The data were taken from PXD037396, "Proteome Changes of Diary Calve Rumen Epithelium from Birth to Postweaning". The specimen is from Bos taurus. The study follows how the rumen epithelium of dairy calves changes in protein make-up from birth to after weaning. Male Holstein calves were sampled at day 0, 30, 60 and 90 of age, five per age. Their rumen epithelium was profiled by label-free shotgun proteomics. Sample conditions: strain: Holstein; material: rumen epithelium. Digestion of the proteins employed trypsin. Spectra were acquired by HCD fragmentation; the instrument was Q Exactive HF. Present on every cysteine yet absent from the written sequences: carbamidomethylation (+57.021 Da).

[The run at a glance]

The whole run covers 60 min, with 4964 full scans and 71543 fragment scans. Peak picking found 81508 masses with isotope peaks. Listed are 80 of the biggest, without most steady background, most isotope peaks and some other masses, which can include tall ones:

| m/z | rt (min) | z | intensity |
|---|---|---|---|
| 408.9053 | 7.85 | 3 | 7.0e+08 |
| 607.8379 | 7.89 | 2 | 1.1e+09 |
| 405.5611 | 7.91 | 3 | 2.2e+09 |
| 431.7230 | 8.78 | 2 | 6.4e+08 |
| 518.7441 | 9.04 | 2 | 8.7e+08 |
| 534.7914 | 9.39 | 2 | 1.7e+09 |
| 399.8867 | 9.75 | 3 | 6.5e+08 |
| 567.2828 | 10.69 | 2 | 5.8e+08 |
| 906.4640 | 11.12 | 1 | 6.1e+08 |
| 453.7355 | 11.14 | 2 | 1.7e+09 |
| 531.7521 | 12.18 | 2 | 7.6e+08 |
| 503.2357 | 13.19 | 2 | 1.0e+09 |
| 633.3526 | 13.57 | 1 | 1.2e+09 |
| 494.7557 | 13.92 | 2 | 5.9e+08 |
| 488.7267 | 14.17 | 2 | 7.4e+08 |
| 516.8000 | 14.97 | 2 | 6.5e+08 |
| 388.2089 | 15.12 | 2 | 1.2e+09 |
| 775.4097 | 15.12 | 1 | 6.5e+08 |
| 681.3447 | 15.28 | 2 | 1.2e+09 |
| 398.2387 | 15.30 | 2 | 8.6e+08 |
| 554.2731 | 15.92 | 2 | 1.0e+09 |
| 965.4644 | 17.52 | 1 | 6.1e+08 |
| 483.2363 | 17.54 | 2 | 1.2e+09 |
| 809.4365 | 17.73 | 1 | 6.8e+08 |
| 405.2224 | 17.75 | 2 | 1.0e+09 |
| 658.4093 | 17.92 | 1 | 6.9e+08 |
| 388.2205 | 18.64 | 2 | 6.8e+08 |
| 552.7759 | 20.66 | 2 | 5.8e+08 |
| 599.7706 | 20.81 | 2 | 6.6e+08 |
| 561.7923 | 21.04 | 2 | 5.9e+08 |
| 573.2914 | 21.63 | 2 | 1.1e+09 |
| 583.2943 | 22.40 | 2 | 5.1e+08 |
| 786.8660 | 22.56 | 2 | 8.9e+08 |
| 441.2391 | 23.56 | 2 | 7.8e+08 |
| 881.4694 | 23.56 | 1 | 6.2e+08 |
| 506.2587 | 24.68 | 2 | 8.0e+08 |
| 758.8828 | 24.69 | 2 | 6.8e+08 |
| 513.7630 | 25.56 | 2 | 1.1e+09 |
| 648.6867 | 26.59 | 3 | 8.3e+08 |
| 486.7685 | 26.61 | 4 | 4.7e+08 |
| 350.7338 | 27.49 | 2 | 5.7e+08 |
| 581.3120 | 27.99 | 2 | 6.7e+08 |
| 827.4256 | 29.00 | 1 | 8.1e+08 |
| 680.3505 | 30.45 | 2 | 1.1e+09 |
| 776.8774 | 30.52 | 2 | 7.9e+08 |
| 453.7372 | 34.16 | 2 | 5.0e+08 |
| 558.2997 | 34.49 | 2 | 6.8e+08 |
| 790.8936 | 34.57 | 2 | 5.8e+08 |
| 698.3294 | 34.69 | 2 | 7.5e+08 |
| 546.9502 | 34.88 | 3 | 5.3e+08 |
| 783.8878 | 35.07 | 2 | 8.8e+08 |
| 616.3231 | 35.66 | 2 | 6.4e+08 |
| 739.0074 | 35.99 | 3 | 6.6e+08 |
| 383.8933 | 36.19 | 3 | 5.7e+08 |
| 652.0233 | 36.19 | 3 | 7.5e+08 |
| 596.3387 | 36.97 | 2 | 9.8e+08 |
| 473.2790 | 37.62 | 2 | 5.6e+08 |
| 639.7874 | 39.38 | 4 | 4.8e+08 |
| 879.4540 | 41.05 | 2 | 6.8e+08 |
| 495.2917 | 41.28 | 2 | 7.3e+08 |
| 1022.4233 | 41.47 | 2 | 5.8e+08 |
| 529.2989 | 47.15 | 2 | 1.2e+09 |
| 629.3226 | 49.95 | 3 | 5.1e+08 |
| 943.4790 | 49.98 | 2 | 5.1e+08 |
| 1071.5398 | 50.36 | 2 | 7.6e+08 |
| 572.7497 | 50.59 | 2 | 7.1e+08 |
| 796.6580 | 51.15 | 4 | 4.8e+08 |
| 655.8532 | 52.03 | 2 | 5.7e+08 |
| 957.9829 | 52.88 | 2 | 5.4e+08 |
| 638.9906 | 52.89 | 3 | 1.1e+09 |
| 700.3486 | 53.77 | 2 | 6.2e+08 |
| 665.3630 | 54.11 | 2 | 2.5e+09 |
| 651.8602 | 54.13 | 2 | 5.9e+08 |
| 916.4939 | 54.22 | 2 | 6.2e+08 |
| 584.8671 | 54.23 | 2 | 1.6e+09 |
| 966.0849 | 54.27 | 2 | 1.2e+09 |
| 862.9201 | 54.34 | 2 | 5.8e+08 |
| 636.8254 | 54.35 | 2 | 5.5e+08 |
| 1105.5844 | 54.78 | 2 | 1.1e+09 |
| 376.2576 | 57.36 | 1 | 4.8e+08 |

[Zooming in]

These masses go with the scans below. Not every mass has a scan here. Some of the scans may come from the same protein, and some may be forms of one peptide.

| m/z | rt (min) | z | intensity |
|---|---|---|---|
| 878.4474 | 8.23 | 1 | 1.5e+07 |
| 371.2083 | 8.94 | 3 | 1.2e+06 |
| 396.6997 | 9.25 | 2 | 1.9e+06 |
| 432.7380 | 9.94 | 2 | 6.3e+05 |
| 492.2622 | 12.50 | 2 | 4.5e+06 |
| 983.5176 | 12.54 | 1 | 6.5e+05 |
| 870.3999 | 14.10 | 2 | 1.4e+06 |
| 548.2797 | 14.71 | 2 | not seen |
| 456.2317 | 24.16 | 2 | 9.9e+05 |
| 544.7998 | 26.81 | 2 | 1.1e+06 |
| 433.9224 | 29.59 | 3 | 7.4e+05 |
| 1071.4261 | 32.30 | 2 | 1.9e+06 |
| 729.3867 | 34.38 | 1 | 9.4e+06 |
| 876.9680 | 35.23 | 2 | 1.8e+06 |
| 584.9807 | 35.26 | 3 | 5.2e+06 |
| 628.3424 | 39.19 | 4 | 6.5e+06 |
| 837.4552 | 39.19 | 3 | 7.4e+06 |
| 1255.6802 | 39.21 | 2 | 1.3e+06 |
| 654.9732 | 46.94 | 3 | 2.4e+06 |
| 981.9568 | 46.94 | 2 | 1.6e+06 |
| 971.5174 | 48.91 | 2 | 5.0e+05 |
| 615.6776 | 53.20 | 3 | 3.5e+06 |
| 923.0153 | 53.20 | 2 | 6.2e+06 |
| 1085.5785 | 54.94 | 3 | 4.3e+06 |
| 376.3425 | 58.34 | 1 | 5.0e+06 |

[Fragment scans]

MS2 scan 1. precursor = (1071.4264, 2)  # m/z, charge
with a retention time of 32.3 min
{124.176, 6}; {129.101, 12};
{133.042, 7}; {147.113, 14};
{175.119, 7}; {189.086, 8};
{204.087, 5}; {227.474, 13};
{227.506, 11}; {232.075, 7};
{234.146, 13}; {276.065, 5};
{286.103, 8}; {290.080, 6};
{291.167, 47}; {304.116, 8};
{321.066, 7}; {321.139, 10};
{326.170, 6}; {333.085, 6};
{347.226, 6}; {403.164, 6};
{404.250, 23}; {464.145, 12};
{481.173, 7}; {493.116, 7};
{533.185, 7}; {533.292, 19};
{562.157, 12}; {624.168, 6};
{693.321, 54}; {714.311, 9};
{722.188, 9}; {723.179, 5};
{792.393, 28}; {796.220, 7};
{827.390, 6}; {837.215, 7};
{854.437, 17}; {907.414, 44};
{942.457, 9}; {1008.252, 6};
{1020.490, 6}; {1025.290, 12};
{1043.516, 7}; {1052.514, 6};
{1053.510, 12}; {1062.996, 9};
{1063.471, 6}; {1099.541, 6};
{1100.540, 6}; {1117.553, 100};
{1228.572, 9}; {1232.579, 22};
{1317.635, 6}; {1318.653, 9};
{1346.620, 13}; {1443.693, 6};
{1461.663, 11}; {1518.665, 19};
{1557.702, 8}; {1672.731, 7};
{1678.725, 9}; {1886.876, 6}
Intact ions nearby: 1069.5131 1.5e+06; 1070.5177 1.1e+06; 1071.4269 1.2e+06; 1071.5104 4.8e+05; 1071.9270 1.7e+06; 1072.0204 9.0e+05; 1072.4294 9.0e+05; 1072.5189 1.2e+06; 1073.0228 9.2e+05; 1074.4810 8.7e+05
Suggested sequence: STDCCGDNDPIDVCEIGSK
Reliability: 99%
Fragment assignments:
* 129.10 = y1-18
* 133.04 = imm. C(cam)
* 147.11 = y1
* 189.09 = b2
* 234.15 = y2
* 276.07 = internal-DC
* 286.10 = b3-18
* 290.08 = internal-CE
* 291.17 = y3
* 304.12 = b3
* 321.07 = internal-CC
* 326.17 = internal-DPI
* 333.09 = internal-CGD
* 403.16 = internal-CEI
* 404.25 = y4
* 464.15 = b4
* 493.12 = internal-DCCG
* 533.29 = y5
* 624.17 = b5
* 693.32 = y6
* 714.31 = internal-PIDVCE
* 792.39 = y7
* 796.22 = b7
* 907.41 = y8
* 1008.25 = b9-17
* 1020.49 = y9
* 1025.29 = b9
* 1099.54 = y10-18
* 1100.54 = y10-17
* 1117.55 = y10
* 1232.58 = y11
* 1346.62 = y12
* 1461.66 = y13
* 1518.67 = y14
* 1678.73 = y15
Apparently also in the isolation window: KQTIDNSQGAYQEAFDISK/2 at m/z 1072.02, with y3 347.23, b10 1043.52, y15 1672.73, y17 1886.88

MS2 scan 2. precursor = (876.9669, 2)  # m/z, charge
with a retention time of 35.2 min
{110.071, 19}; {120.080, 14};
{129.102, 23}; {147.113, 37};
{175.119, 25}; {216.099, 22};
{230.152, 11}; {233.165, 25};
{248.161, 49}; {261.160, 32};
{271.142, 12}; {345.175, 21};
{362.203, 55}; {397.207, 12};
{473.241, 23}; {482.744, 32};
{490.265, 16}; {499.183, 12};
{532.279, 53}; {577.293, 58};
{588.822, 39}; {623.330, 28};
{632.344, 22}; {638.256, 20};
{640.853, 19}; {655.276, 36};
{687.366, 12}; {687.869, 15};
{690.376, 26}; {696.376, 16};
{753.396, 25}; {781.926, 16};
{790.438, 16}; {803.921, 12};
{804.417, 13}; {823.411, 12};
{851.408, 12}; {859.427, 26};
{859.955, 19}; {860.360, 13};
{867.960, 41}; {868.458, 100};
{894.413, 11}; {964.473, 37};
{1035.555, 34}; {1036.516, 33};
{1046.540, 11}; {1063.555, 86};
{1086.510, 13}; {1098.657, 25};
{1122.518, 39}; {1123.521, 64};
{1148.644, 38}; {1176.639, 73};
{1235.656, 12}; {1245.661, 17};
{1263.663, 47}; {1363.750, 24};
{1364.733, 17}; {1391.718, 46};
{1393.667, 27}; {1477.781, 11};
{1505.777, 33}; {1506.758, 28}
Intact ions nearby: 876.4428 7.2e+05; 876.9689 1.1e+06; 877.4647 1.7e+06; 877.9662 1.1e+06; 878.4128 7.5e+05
Suggested sequence: (ac)-MMGHRPVLVLSQNTK
Reliability: 99%
Fragment assignments:
* 110.07 = imm. H
* 129.10 = y1-18
* 147.11 = y1
* 216.10 = internal-SQ
* 230.15 = y2-18
* 248.16 = y2
* 345.18 = y3-17
* 362.20 = y3
* 473.24 = y4-17
* 482.74 = b8^2+
* 490.27 = y4
* 499.18 = b4
* 532.28 = b9^2+
* 577.29 = y5
* 588.82 = b10^2+
* 623.33 = b11-18^2+
* 632.34 = b11^2+
* 638.26 = b5-17
* 655.28 = b5
* 687.37 = b12-18^2+
* 687.87 = b12-18^2+ M+1
* 690.38 = y6
* 696.38 = b12^2+
* 753.40 = b13^2+
* 781.93 = y14-17^2+
* 790.44 = y14^2+
* 803.92 = b14^2+
* 804.42 = b14^2+ M+1
* 823.41 = a7
* 851.41 = b7
* 867.96 = parent-18^2+
* 868.46 = parent-17^2+
* 964.47 = b8
* 1035.56 = a9
* 1046.54 = b9-17
* 1063.56 = b9
* 1098.66 = y10
* 1148.64 = a10
* 1176.64 = b10
* 1245.66 = b11-18
* 1263.66 = b11
* 1391.72 = b12
* 1477.78 = a13
* 1505.78 = b13

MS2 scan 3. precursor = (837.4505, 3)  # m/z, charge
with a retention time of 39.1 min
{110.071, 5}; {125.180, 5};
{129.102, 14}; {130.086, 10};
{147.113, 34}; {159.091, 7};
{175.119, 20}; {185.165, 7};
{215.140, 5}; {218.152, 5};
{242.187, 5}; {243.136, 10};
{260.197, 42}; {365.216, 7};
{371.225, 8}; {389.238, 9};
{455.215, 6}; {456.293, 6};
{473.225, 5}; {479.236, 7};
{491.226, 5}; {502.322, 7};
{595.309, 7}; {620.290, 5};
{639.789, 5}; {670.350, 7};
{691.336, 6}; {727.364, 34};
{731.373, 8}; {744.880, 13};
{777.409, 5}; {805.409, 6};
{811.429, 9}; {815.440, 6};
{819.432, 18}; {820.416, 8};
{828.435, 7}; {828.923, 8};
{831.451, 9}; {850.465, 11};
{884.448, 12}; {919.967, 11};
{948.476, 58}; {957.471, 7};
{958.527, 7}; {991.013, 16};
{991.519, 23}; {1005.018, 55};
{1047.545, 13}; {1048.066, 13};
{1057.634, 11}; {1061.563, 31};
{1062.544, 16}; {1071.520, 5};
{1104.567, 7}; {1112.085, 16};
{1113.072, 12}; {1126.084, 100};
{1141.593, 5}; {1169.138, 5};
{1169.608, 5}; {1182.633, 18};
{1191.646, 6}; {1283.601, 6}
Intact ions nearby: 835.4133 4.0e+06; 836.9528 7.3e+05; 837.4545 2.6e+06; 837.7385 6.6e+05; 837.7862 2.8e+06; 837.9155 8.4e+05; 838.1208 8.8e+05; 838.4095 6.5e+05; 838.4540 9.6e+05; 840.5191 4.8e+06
Suggested sequence: IVSRPEELREEDVGTGAGLLEIK
Reliability: 99%
Fragment assignments:
* 129.10 = y1-18
* 130.09 = y1-17
* 147.11 = y1
* 185.17 = a2
* 215.14 = internal-EL-28
* 242.19 = y2-18
* 243.14 = internal-EL
* 260.20 = y2
* 371.23 = y3-18
* 389.24 = y3
* 456.29 = b4
* 502.32 = y4
* 727.36 = b12^2+
* 805.41 = b14^2+
* 811.43 = b7
* 831.45 = parent-18^3+
* 850.47 = y16^2+
* 884.45 = b16^2+
* 919.97 = b17^2+
* 948.48 = b18^2+
* 1005.02 = b19^2+
* 1057.63 = y11
* 1061.56 = b20^2+
* 1126.08 = b21^2+
* 1182.63 = b22^2+
* 1191.65 = b10-18

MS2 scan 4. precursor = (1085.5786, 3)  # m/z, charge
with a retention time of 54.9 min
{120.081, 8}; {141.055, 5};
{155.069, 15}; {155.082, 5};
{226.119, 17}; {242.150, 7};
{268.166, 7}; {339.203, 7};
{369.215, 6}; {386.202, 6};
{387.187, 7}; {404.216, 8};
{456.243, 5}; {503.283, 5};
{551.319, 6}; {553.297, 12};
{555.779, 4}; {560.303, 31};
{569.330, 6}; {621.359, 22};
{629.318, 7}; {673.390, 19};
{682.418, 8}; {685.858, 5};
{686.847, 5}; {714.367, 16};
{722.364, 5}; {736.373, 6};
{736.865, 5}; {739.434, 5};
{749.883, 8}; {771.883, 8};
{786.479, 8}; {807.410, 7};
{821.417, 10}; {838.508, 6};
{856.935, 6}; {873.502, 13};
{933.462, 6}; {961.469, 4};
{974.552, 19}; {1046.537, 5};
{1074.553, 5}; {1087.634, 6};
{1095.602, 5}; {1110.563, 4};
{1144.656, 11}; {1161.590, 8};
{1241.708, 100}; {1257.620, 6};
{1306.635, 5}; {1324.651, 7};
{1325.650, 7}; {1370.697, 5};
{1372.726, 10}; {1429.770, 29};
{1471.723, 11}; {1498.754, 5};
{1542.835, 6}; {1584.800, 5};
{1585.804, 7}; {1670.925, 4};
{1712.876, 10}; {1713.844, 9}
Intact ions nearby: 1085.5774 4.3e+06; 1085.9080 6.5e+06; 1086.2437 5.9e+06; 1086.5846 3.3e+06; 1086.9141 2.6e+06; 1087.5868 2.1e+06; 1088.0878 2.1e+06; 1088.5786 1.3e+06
Suggested sequence: VDPQLVDGHLSYFLGAIGMPGLTSLIGVQEK
Reliability: 99%
Fragment assignments:
* 120.08 = imm. F
* 155.08 = internal-PG
* 226.12 = internal-PQ
* 242.15 = internal-QL
* 268.17 = internal-PGL
* 339.20 = internal-PQL
* 369.22 = internal-PGLT
* 386.20 = y3-18
* 387.19 = y3-17
* 404.22 = y3
* 456.24 = internal-QLVD
* 503.28 = y4
* 553.30 = b5
* 560.30 = y5
* 569.33 = internal-PGLTSL
* 621.36 = y12^2+
* 673.39 = y6
* 786.48 = y7
* 821.42 = b15^2+
* 856.94 = b16^2+
* 873.50 = y8
* 961.47 = b9
* 974.55 = y9
* 1074.55 = b10
* 1087.63 = y10
* 1144.66 = y11
* 1161.59 = b11
* 1241.71 = y12
* 1306.64 = b12-18
* 1324.65 = b12
* 1325.65 = b12 M+1
* 1429.77 = y14
* 1471.72 = b13
* 1584.80 = b14
* 1585.80 = b14 M+1
* 1670.93 = y17
* 1712.88 = b16

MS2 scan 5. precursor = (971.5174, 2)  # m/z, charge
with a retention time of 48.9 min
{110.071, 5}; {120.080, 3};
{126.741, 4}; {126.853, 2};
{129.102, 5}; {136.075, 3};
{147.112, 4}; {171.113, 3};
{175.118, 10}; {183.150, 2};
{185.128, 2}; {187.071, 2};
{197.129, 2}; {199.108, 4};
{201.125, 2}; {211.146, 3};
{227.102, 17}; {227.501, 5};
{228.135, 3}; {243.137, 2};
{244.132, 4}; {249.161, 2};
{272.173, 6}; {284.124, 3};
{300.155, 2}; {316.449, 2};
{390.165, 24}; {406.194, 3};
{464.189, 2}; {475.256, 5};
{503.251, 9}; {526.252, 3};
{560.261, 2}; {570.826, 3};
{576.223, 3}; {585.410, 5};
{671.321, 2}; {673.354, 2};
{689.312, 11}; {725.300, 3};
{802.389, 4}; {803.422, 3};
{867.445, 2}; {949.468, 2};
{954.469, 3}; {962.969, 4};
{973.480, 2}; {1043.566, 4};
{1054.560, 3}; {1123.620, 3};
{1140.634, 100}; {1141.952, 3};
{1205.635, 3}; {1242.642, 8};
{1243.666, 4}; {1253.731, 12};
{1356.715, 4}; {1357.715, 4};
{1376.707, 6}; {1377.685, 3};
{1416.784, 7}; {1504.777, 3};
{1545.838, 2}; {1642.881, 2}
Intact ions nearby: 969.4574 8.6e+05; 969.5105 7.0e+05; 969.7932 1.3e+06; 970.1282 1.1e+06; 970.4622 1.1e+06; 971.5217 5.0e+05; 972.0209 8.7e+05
Suggested sequence: LGEPEYIPSQQDILLAR
Reliability: 99%
Fragment assignments:
* 136.08 = imm. Y
* 171.11 = b2
* 175.12 = y1
* 183.15 = internal-IP-28
* 185.13 = internal-LA
* 187.07 = internal-GE
* 199.11 = internal-EP-28
* 211.15 = internal-IP
* 227.10 = internal-EP
* 284.12 = internal-GEP
* 300.16 = b3
* 390.17 = internal-PEY
* 406.19 = internal-EYI
* 503.25 = internal-PEYI
* 526.25 = b5
* 570.83 = y10^2+
* 585.41 = y5
* 689.31 = b6
* 802.39 = b7
* 1043.57 = y9
* 1123.62 = y10-17
* 1140.63 = y10
* 1253.73 = y11
* 1416.78 = y12
* 1545.84 = y13
* 1642.88 = y14

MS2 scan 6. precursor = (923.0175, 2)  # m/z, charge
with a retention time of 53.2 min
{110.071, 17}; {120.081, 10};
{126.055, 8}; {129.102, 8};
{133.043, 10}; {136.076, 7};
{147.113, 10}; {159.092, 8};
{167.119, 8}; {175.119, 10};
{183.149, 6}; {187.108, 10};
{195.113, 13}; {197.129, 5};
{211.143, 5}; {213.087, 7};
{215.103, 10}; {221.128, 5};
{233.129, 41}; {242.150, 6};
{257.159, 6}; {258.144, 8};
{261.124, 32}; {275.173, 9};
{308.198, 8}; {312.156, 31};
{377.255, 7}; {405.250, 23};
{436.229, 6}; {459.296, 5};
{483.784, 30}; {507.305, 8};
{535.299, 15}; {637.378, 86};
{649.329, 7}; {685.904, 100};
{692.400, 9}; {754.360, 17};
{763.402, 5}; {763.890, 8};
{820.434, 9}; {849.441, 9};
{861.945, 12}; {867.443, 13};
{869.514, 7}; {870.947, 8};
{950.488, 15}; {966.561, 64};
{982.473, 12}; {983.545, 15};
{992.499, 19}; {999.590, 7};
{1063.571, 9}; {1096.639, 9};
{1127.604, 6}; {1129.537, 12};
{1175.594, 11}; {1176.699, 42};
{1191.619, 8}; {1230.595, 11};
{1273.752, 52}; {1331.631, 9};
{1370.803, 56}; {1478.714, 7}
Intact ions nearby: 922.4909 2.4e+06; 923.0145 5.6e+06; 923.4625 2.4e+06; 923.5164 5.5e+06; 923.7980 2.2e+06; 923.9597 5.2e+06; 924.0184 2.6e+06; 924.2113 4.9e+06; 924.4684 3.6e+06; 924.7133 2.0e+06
Suggested sequence: DVPYPPPLPPAIEAIQK
Reliability: 99%
Fragment assignments:
* 129.10 = y1-18
* 136.08 = imm. Y
* 147.11 = y1
* 167.12 = internal-PP-28
* 183.15 = internal-PL-28
* 187.11 = a2
* 195.11 = internal-PP
* 197.13 = internal-VP
* 211.14 = internal-PL
* 215.10 = b2
* 233.13 = internal-PY-28
* 242.15 = internal-IQ
* 257.16 = y2-18
* 258.14 = y2-17
* 261.12 = internal-PY
* 275.17 = y2
* 308.20 = internal-PPL
* 312.16 = b3
* 405.25 = internal-PPPL
* 459.30 = y4
* 483.78 = y9^2+
* 637.38 = y12^2+
* 685.90 = y13^2+
* 869.51 = y8
* 966.56 = y9
* 1176.70 = y11
* 1273.75 = y12
* 1370.80 = y13
Apparently also in the isolation window: LGQHVPTLHPTSEELTIAGMTFTTFDLGGHEQAR/4 at m/z 923.71, with y1 175.12, b4 436.23, b5 535.30, y7 754.36, y8 867.44, y9 982.47, b9 983.55, y10 1129.54, y11 1230.60, y12 1331.63

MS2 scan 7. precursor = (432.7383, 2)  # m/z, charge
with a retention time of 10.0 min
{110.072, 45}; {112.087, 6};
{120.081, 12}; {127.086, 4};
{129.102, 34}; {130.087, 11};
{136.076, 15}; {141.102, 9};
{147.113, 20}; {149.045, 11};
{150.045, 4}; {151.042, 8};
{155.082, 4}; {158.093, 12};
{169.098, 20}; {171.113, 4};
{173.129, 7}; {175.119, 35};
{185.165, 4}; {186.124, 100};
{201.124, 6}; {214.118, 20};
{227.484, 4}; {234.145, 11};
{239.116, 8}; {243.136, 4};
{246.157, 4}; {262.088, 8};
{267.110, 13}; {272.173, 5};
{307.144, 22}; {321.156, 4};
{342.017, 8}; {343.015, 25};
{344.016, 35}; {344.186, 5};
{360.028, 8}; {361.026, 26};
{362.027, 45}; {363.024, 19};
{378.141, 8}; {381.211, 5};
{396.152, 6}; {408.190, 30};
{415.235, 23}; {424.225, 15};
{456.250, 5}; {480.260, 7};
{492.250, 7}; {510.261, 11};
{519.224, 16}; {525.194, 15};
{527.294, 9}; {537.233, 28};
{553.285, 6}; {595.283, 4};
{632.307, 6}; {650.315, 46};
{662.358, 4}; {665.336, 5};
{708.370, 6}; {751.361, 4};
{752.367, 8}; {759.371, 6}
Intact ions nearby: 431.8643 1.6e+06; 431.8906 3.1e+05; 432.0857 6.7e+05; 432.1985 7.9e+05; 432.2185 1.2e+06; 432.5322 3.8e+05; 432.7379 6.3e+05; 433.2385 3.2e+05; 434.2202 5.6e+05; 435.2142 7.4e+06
Suggested sequence: RLDAAYR
Reliability: 90%
Fragment assignments:
* 112.09 = imm. R-17
* 136.08 = imm. Y
* 158.09 = y1-17
* 175.12 = y1
* 321.16 = y2-17
* 424.23 = parent-17^2+
* 456.25 = b4
* 480.26 = y4
* 510.26 = b5-17
* 527.29 = b5
* 595.28 = y5
* 708.37 = y6

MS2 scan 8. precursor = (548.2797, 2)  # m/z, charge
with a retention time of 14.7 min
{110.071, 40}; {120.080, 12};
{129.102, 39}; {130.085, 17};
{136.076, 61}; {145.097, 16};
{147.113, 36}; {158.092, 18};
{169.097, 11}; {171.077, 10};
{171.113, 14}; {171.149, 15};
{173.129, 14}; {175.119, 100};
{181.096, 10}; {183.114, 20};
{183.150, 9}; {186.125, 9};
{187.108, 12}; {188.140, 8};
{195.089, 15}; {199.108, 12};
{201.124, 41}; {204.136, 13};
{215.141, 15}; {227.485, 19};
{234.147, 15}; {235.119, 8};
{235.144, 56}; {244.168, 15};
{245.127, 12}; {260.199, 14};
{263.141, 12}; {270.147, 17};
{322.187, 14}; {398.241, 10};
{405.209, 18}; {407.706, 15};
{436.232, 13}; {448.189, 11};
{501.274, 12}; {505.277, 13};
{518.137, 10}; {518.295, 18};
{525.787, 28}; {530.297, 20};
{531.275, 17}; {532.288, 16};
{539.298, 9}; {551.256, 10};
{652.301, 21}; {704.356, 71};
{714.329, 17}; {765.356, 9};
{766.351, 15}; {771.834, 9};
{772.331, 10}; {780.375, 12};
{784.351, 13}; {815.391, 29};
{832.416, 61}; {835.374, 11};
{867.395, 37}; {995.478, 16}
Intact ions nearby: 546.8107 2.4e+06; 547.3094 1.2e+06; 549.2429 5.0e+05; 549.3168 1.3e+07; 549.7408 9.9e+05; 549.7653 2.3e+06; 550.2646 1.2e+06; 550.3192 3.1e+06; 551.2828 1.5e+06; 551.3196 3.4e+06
Suggested sequence: unassigned

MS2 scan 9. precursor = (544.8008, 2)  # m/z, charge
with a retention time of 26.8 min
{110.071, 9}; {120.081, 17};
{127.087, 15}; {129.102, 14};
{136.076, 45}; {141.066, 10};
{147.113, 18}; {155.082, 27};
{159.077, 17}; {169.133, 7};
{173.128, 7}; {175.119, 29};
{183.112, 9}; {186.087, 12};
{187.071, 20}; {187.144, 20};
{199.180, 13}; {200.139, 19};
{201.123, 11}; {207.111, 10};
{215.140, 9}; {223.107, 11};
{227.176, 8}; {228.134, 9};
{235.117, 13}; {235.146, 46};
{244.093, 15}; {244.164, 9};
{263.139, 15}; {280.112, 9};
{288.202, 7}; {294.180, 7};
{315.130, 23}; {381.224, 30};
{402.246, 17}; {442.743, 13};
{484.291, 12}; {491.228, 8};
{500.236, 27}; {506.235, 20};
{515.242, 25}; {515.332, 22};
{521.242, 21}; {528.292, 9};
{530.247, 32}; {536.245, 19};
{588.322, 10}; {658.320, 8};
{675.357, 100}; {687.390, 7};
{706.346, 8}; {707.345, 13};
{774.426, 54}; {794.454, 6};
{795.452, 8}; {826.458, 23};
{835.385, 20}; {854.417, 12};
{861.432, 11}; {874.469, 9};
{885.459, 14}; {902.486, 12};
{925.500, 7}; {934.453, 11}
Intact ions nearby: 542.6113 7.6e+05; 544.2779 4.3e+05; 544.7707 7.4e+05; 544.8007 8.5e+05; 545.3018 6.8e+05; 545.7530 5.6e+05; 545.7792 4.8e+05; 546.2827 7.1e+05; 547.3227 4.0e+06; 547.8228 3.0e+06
Suggested sequence: YVANIFPHK
Reliability: 95%
Fragment assignments:
* 110.07 = imm. H
* 120.08 = imm. F
* 129.10 = y1-18
* 136.08 = imm. Y
* 147.11 = y1
* 235.15 = a2
* 263.14 = b2
* 381.22 = y3
* 528.29 = y4
* 826.46 = y7
Apparently also in the isolation window: ADQVCINLR/2 at m/z 544.78, with y1 175.12, b2 187.07, y2 288.20, b3 315.13, y3 402.25, y4 515.33, y5 675.36, y6 774.43, y7 902.49

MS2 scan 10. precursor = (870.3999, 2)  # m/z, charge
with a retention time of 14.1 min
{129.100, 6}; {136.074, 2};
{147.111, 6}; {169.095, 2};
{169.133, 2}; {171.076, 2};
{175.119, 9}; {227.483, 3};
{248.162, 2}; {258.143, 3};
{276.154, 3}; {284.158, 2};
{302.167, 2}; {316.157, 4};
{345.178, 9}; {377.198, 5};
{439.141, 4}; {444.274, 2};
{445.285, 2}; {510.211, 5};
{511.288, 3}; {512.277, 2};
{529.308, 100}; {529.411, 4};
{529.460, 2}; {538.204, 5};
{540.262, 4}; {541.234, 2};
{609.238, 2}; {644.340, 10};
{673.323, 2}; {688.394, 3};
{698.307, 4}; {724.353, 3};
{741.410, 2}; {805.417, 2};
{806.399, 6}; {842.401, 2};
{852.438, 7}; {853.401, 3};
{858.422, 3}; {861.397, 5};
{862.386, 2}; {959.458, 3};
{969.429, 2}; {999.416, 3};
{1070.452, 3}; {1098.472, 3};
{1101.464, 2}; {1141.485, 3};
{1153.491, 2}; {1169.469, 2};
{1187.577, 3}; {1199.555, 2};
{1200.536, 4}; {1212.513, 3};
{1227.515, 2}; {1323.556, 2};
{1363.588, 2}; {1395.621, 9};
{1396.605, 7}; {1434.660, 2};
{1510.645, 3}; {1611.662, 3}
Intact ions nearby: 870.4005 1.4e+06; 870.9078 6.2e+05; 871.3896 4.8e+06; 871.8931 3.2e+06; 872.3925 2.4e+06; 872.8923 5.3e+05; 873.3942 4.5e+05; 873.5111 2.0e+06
Suggested sequence: KTDPAEEDTNVYTEK
Reliability: 99%
Fragment assignments:
* 129.10 = y1-18
* 136.07 = imm. Y
* 147.11 = y1
* 258.14 = y2-18
* 276.15 = y2
* 345.18 = b3
* 377.20 = y3
* 540.26 = y4
* 541.23 = y9-17^2+
* 698.31 = y12^2+
* 861.40 = parent-18^2+
* 969.43 = b9-18
* 1098.47 = y9
* 1101.46 = b10
* 1200.54 = b11
* 1227.52 = y10
* 1363.59 = b12
* 1395.62 = y12
* 1510.65 = y13
* 1611.66 = y14

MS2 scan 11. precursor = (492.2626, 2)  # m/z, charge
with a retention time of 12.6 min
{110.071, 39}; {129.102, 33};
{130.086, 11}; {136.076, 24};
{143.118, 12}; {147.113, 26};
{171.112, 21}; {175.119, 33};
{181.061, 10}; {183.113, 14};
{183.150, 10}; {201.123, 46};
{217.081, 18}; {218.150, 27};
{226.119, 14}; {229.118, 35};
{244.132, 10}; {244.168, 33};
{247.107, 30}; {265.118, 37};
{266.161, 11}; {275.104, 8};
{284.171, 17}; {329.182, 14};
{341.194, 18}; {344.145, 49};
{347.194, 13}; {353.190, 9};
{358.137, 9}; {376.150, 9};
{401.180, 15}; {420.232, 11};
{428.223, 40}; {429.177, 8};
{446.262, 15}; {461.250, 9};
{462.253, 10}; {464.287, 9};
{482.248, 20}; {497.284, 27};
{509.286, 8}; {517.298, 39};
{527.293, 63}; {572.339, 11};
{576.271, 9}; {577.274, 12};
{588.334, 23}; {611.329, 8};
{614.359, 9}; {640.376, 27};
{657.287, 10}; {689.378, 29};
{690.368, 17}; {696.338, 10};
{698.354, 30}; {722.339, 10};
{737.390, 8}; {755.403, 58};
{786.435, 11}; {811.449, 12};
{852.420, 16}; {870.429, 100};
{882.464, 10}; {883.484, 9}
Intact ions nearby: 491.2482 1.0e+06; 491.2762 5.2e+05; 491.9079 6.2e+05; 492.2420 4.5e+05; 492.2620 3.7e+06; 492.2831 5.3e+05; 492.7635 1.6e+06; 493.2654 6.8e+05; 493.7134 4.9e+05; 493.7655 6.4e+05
Suggested sequence: IDDIVSGHK
Reliability: 99%
Fragment assignments:
* 110.07 = imm. H
* 129.10 = y1-18
* 130.09 = y1-17
* 147.11 = y1
* 201.12 = a2
* 229.12 = b2
* 266.16 = y2-18
* 284.17 = y2
* 341.19 = y3
* 344.15 = b3
* 428.22 = y4
* 509.29 = y5-18
* 527.29 = y5
* 640.38 = y6
* 737.39 = y7-18
* 755.40 = y7
* 852.42 = y8-18
* 870.43 = y8

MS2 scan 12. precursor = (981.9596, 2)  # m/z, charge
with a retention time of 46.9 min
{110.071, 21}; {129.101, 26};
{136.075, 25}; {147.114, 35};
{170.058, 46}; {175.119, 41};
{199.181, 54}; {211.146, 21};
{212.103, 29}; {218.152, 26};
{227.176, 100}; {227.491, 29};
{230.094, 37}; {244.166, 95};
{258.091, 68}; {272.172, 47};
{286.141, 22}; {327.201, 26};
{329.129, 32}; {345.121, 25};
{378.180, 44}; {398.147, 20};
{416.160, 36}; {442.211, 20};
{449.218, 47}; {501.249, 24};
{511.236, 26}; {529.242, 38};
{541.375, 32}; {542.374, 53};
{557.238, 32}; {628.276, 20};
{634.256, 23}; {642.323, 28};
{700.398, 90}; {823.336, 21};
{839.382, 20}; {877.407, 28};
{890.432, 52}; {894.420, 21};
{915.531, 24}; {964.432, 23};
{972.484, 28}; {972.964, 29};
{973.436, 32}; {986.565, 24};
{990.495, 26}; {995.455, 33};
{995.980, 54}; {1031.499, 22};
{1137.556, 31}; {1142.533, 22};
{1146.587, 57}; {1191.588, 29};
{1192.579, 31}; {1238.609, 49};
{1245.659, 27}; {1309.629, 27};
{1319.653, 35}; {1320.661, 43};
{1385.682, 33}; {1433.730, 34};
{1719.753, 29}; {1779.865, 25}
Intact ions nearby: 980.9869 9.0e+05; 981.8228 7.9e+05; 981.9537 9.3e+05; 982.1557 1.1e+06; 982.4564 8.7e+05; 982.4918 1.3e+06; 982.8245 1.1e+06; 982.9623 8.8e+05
Suggested sequence: IGDEYFTFITECKDPK
Reliability: 99%
Fragment assignments:
* 129.10 = y1-18
* 136.08 = imm. Y
* 147.11 = y1
* 244.17 = y2
* 286.14 = b3
* 839.38 = y13^2+
* 877.41 = y7
* 972.48 = y8-18
* 972.96 = parent-18^2+
* 973.44 = b8
* 990.50 = y8
* 1137.56 = y9
* 1238.61 = y10
* 1385.68 = y11
* 1719.75 = b14
Apparently also in the isolation window: LLVPCALDAPNPNCYVCASKPEVTVR/3 at m/z 981.82, with y1 175.12, b2 227.18, y6 700.40, y8 915.53, y9 986.57, y10 1146.59, y11 1245.66

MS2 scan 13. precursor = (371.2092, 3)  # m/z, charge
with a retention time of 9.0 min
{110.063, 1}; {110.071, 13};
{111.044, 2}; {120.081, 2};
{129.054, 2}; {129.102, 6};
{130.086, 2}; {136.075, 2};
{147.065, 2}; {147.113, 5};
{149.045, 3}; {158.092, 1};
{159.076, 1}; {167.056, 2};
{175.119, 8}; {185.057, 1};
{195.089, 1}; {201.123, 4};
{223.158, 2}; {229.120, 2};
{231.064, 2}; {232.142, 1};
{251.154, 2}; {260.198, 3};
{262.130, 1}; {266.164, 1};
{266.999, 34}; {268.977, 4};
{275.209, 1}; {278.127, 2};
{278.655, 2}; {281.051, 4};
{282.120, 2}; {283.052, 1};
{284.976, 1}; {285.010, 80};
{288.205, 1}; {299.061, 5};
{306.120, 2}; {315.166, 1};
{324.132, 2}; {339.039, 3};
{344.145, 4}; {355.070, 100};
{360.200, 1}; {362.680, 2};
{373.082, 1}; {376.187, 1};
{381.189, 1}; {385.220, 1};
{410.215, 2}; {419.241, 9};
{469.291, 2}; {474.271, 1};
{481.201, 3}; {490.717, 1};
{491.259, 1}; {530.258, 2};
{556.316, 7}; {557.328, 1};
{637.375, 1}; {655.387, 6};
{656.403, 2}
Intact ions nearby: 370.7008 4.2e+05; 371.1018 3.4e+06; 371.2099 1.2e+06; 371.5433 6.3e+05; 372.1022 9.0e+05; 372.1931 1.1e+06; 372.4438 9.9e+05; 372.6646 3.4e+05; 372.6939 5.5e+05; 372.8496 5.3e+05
Against scan 11, this peptide measures about 128.10 Da heavier. The peaks in common include scan 11's b2, b3 and y1. Moved by the same mass: scan 11's y3 to 469.29 (y4 here), y4 to 556.32 (y5 here), y5 to 655.39 (y6 here).
Suggested sequence: IDDIVSGHKK
Reliability: 90%
Fragment assignments:
* 110.07 = imm. H
* 129.10 = y1-18
* 130.09 = y1-17
* 147.11 = y1
* 201.12 = a2
* 229.12 = b2
* 275.21 = y2
* 344.15 = b3
* 469.29 = y4
* 491.26 = y9-17^2+
* 556.32 = y5
* 637.38 = y6-18
* 655.39 = y6

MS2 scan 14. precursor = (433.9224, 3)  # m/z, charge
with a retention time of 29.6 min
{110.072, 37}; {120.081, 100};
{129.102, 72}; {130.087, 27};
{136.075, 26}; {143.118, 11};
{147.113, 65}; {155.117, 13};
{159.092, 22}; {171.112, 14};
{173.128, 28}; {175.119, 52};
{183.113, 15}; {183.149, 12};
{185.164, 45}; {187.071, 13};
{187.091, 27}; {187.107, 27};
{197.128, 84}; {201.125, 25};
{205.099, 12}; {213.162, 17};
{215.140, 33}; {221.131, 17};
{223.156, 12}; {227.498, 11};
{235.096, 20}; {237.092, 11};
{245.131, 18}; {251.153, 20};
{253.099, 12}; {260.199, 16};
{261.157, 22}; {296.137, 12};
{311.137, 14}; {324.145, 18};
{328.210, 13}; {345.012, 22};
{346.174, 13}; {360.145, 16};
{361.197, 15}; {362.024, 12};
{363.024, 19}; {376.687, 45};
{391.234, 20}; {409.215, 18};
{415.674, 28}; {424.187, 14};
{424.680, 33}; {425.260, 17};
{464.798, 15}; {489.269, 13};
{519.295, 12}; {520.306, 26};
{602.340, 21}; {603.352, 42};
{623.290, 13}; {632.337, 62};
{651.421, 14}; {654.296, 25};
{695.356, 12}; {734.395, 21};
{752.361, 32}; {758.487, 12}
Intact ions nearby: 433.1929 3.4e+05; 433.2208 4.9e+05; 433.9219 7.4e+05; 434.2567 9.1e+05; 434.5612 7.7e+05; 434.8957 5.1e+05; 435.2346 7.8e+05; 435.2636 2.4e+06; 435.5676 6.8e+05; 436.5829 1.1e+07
Suggested sequence: EIEGLKQELIK
Reliability: 90%
Fragment assignments:
* 129.10 = y1-18
* 130.09 = y1-17
* 147.11 = y1
* 215.14 = a2
* 260.20 = y2
* 464.80 = y8^2+
* 520.31 = y9-18^2+
* 758.49 = y6

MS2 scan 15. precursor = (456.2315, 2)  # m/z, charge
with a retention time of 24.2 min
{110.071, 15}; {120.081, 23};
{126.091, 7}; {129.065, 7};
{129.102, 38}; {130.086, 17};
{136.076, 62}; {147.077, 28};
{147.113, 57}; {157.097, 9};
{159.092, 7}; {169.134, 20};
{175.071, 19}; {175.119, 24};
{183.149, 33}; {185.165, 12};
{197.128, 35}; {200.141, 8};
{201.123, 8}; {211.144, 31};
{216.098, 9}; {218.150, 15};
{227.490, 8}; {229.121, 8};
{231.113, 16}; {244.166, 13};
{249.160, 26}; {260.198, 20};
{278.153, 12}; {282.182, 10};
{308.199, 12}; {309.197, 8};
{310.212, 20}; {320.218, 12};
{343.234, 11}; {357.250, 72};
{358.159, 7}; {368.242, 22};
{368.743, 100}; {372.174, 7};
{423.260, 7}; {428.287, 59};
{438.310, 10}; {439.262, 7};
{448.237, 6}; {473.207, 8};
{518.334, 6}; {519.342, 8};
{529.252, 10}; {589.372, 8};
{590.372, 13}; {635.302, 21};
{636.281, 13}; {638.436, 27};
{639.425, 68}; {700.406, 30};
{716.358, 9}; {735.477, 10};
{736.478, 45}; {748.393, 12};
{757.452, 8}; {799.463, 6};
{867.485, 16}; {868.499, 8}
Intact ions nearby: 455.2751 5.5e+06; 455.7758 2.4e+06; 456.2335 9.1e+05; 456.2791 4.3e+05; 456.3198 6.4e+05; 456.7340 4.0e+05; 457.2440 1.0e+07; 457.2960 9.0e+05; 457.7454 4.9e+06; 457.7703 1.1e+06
Suggested sequence: YLDELMK
Reliability: 55%
Alternatives: YLEEVMK, probability 10%
Another sequence also explains some of the peaks.
Fragment assignments (best match):
* 129.10 = y1-18
* 130.09 = y1-17
* 136.08 = imm. Y
* 147.11 = y1
* 249.16 = a2
* 278.15 = y2
* 635.30 = y5
* 748.39 = y6

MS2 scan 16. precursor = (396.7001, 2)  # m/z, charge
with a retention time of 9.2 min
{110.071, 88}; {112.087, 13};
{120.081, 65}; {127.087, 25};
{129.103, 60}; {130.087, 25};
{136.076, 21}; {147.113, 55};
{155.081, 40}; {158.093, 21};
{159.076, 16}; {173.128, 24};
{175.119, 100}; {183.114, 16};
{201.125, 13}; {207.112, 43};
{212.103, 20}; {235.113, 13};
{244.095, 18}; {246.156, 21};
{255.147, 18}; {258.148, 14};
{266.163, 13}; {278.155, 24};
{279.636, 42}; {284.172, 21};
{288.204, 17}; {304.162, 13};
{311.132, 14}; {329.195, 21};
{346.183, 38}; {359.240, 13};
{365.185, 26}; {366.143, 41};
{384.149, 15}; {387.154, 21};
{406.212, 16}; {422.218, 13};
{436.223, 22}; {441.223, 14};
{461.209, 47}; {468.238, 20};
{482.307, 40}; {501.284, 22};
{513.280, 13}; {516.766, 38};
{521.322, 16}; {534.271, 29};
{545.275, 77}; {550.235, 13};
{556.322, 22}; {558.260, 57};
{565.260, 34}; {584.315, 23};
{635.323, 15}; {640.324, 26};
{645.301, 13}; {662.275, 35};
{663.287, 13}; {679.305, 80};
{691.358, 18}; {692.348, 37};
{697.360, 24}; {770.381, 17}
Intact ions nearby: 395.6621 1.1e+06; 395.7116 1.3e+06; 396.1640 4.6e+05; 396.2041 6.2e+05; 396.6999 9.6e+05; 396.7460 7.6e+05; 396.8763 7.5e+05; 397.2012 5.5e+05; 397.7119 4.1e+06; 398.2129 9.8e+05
Suggested sequence: INEASMK
Reliability: 98%
Fragment assignments:
* 129.10 = y1-18
* 130.09 = y1-17
* 147.11 = y1
* 278.16 = y2
* 365.19 = y3
* 436.22 = y4
* 565.26 = y5
* 662.28 = y6-17
* 679.31 = y6

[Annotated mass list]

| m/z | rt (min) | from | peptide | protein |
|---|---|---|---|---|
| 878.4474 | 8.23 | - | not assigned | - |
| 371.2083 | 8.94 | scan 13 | IDDIVSGHKK | CCT3 |
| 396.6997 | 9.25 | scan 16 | INEASMK | TMPRSS11D |
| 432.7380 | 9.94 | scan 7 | RLDAAYR | YTHDF2 |
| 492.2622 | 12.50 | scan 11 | IDDIVSGHK | CCT3 |
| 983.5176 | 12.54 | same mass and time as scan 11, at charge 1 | IDDIVSGHK | CCT3 |
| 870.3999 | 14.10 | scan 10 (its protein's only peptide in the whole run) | KTDPAEEDTNVYTEK | SDC2 (rests on one peptide) |
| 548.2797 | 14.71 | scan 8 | not assigned | - |
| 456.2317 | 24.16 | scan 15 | YLDELMK (uncertain) | IQGAP1, if the peptide is right |
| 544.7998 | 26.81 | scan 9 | YVANIFPHK | PPA2 |
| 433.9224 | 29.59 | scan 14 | EIEGLKQELIK | AIMP1 |
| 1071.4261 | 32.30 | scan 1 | STDCCGDNDPIDVCEIGSK | PPA2 |
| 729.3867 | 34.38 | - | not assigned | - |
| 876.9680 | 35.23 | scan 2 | (ac)-MMGHRPVLVLSQNTK | CCT3 |
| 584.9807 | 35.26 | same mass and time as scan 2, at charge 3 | (ac)-MMGHRPVLVLSQNTK | CCT3 |
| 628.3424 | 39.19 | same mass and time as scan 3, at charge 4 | IVSRPEELREEDVGTGAGLLEIK | CCT3 |
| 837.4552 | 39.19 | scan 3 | IVSRPEELREEDVGTGAGLLEIK | CCT3 |
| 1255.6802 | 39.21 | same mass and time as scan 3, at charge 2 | IVSRPEELREEDVGTGAGLLEIK | CCT3 |
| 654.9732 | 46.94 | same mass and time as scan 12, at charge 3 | IGDEYFTFITECKDPK | CCT3 |
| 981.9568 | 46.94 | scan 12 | IGDEYFTFITECKDPK | CCT3 |
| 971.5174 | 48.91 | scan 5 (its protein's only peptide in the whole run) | LGEPEYIPSQQDILLAR | GNA13 (rests on one peptide) |
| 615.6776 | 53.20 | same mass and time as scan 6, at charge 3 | DVPYPPPLPPAIEAIQK | PTGR2 |
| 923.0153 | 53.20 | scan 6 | DVPYPPPLPPAIEAIQK | PTGR2 |
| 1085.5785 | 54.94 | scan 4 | VDPQLVDGHLSYFLGAIGMPGLTSLIGVQEK | PTGR2 |
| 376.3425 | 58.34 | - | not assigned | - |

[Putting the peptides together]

- Scans 1 and 9: 2 peptides of inorganic diphosphatase (PPA2, A0A3Q1LXA8). These scans cover residues 136-144 and 166-184 of its 342 residues.
- Scans 2, 3, 11, 12 and 13: 5 peptides of T-complex protein 1 subunit gamma (CCT3, Q3T0K2). These scans cover residues 1-15, 331-353, 355-370 and 519-528 of its 545 residues.
- Scans 4 and 6: 2 peptides of Prostaglandin reductase 2 (PTGR2, Q32L99). These scans cover residues 117-147 and 262-278 of its 351 residues.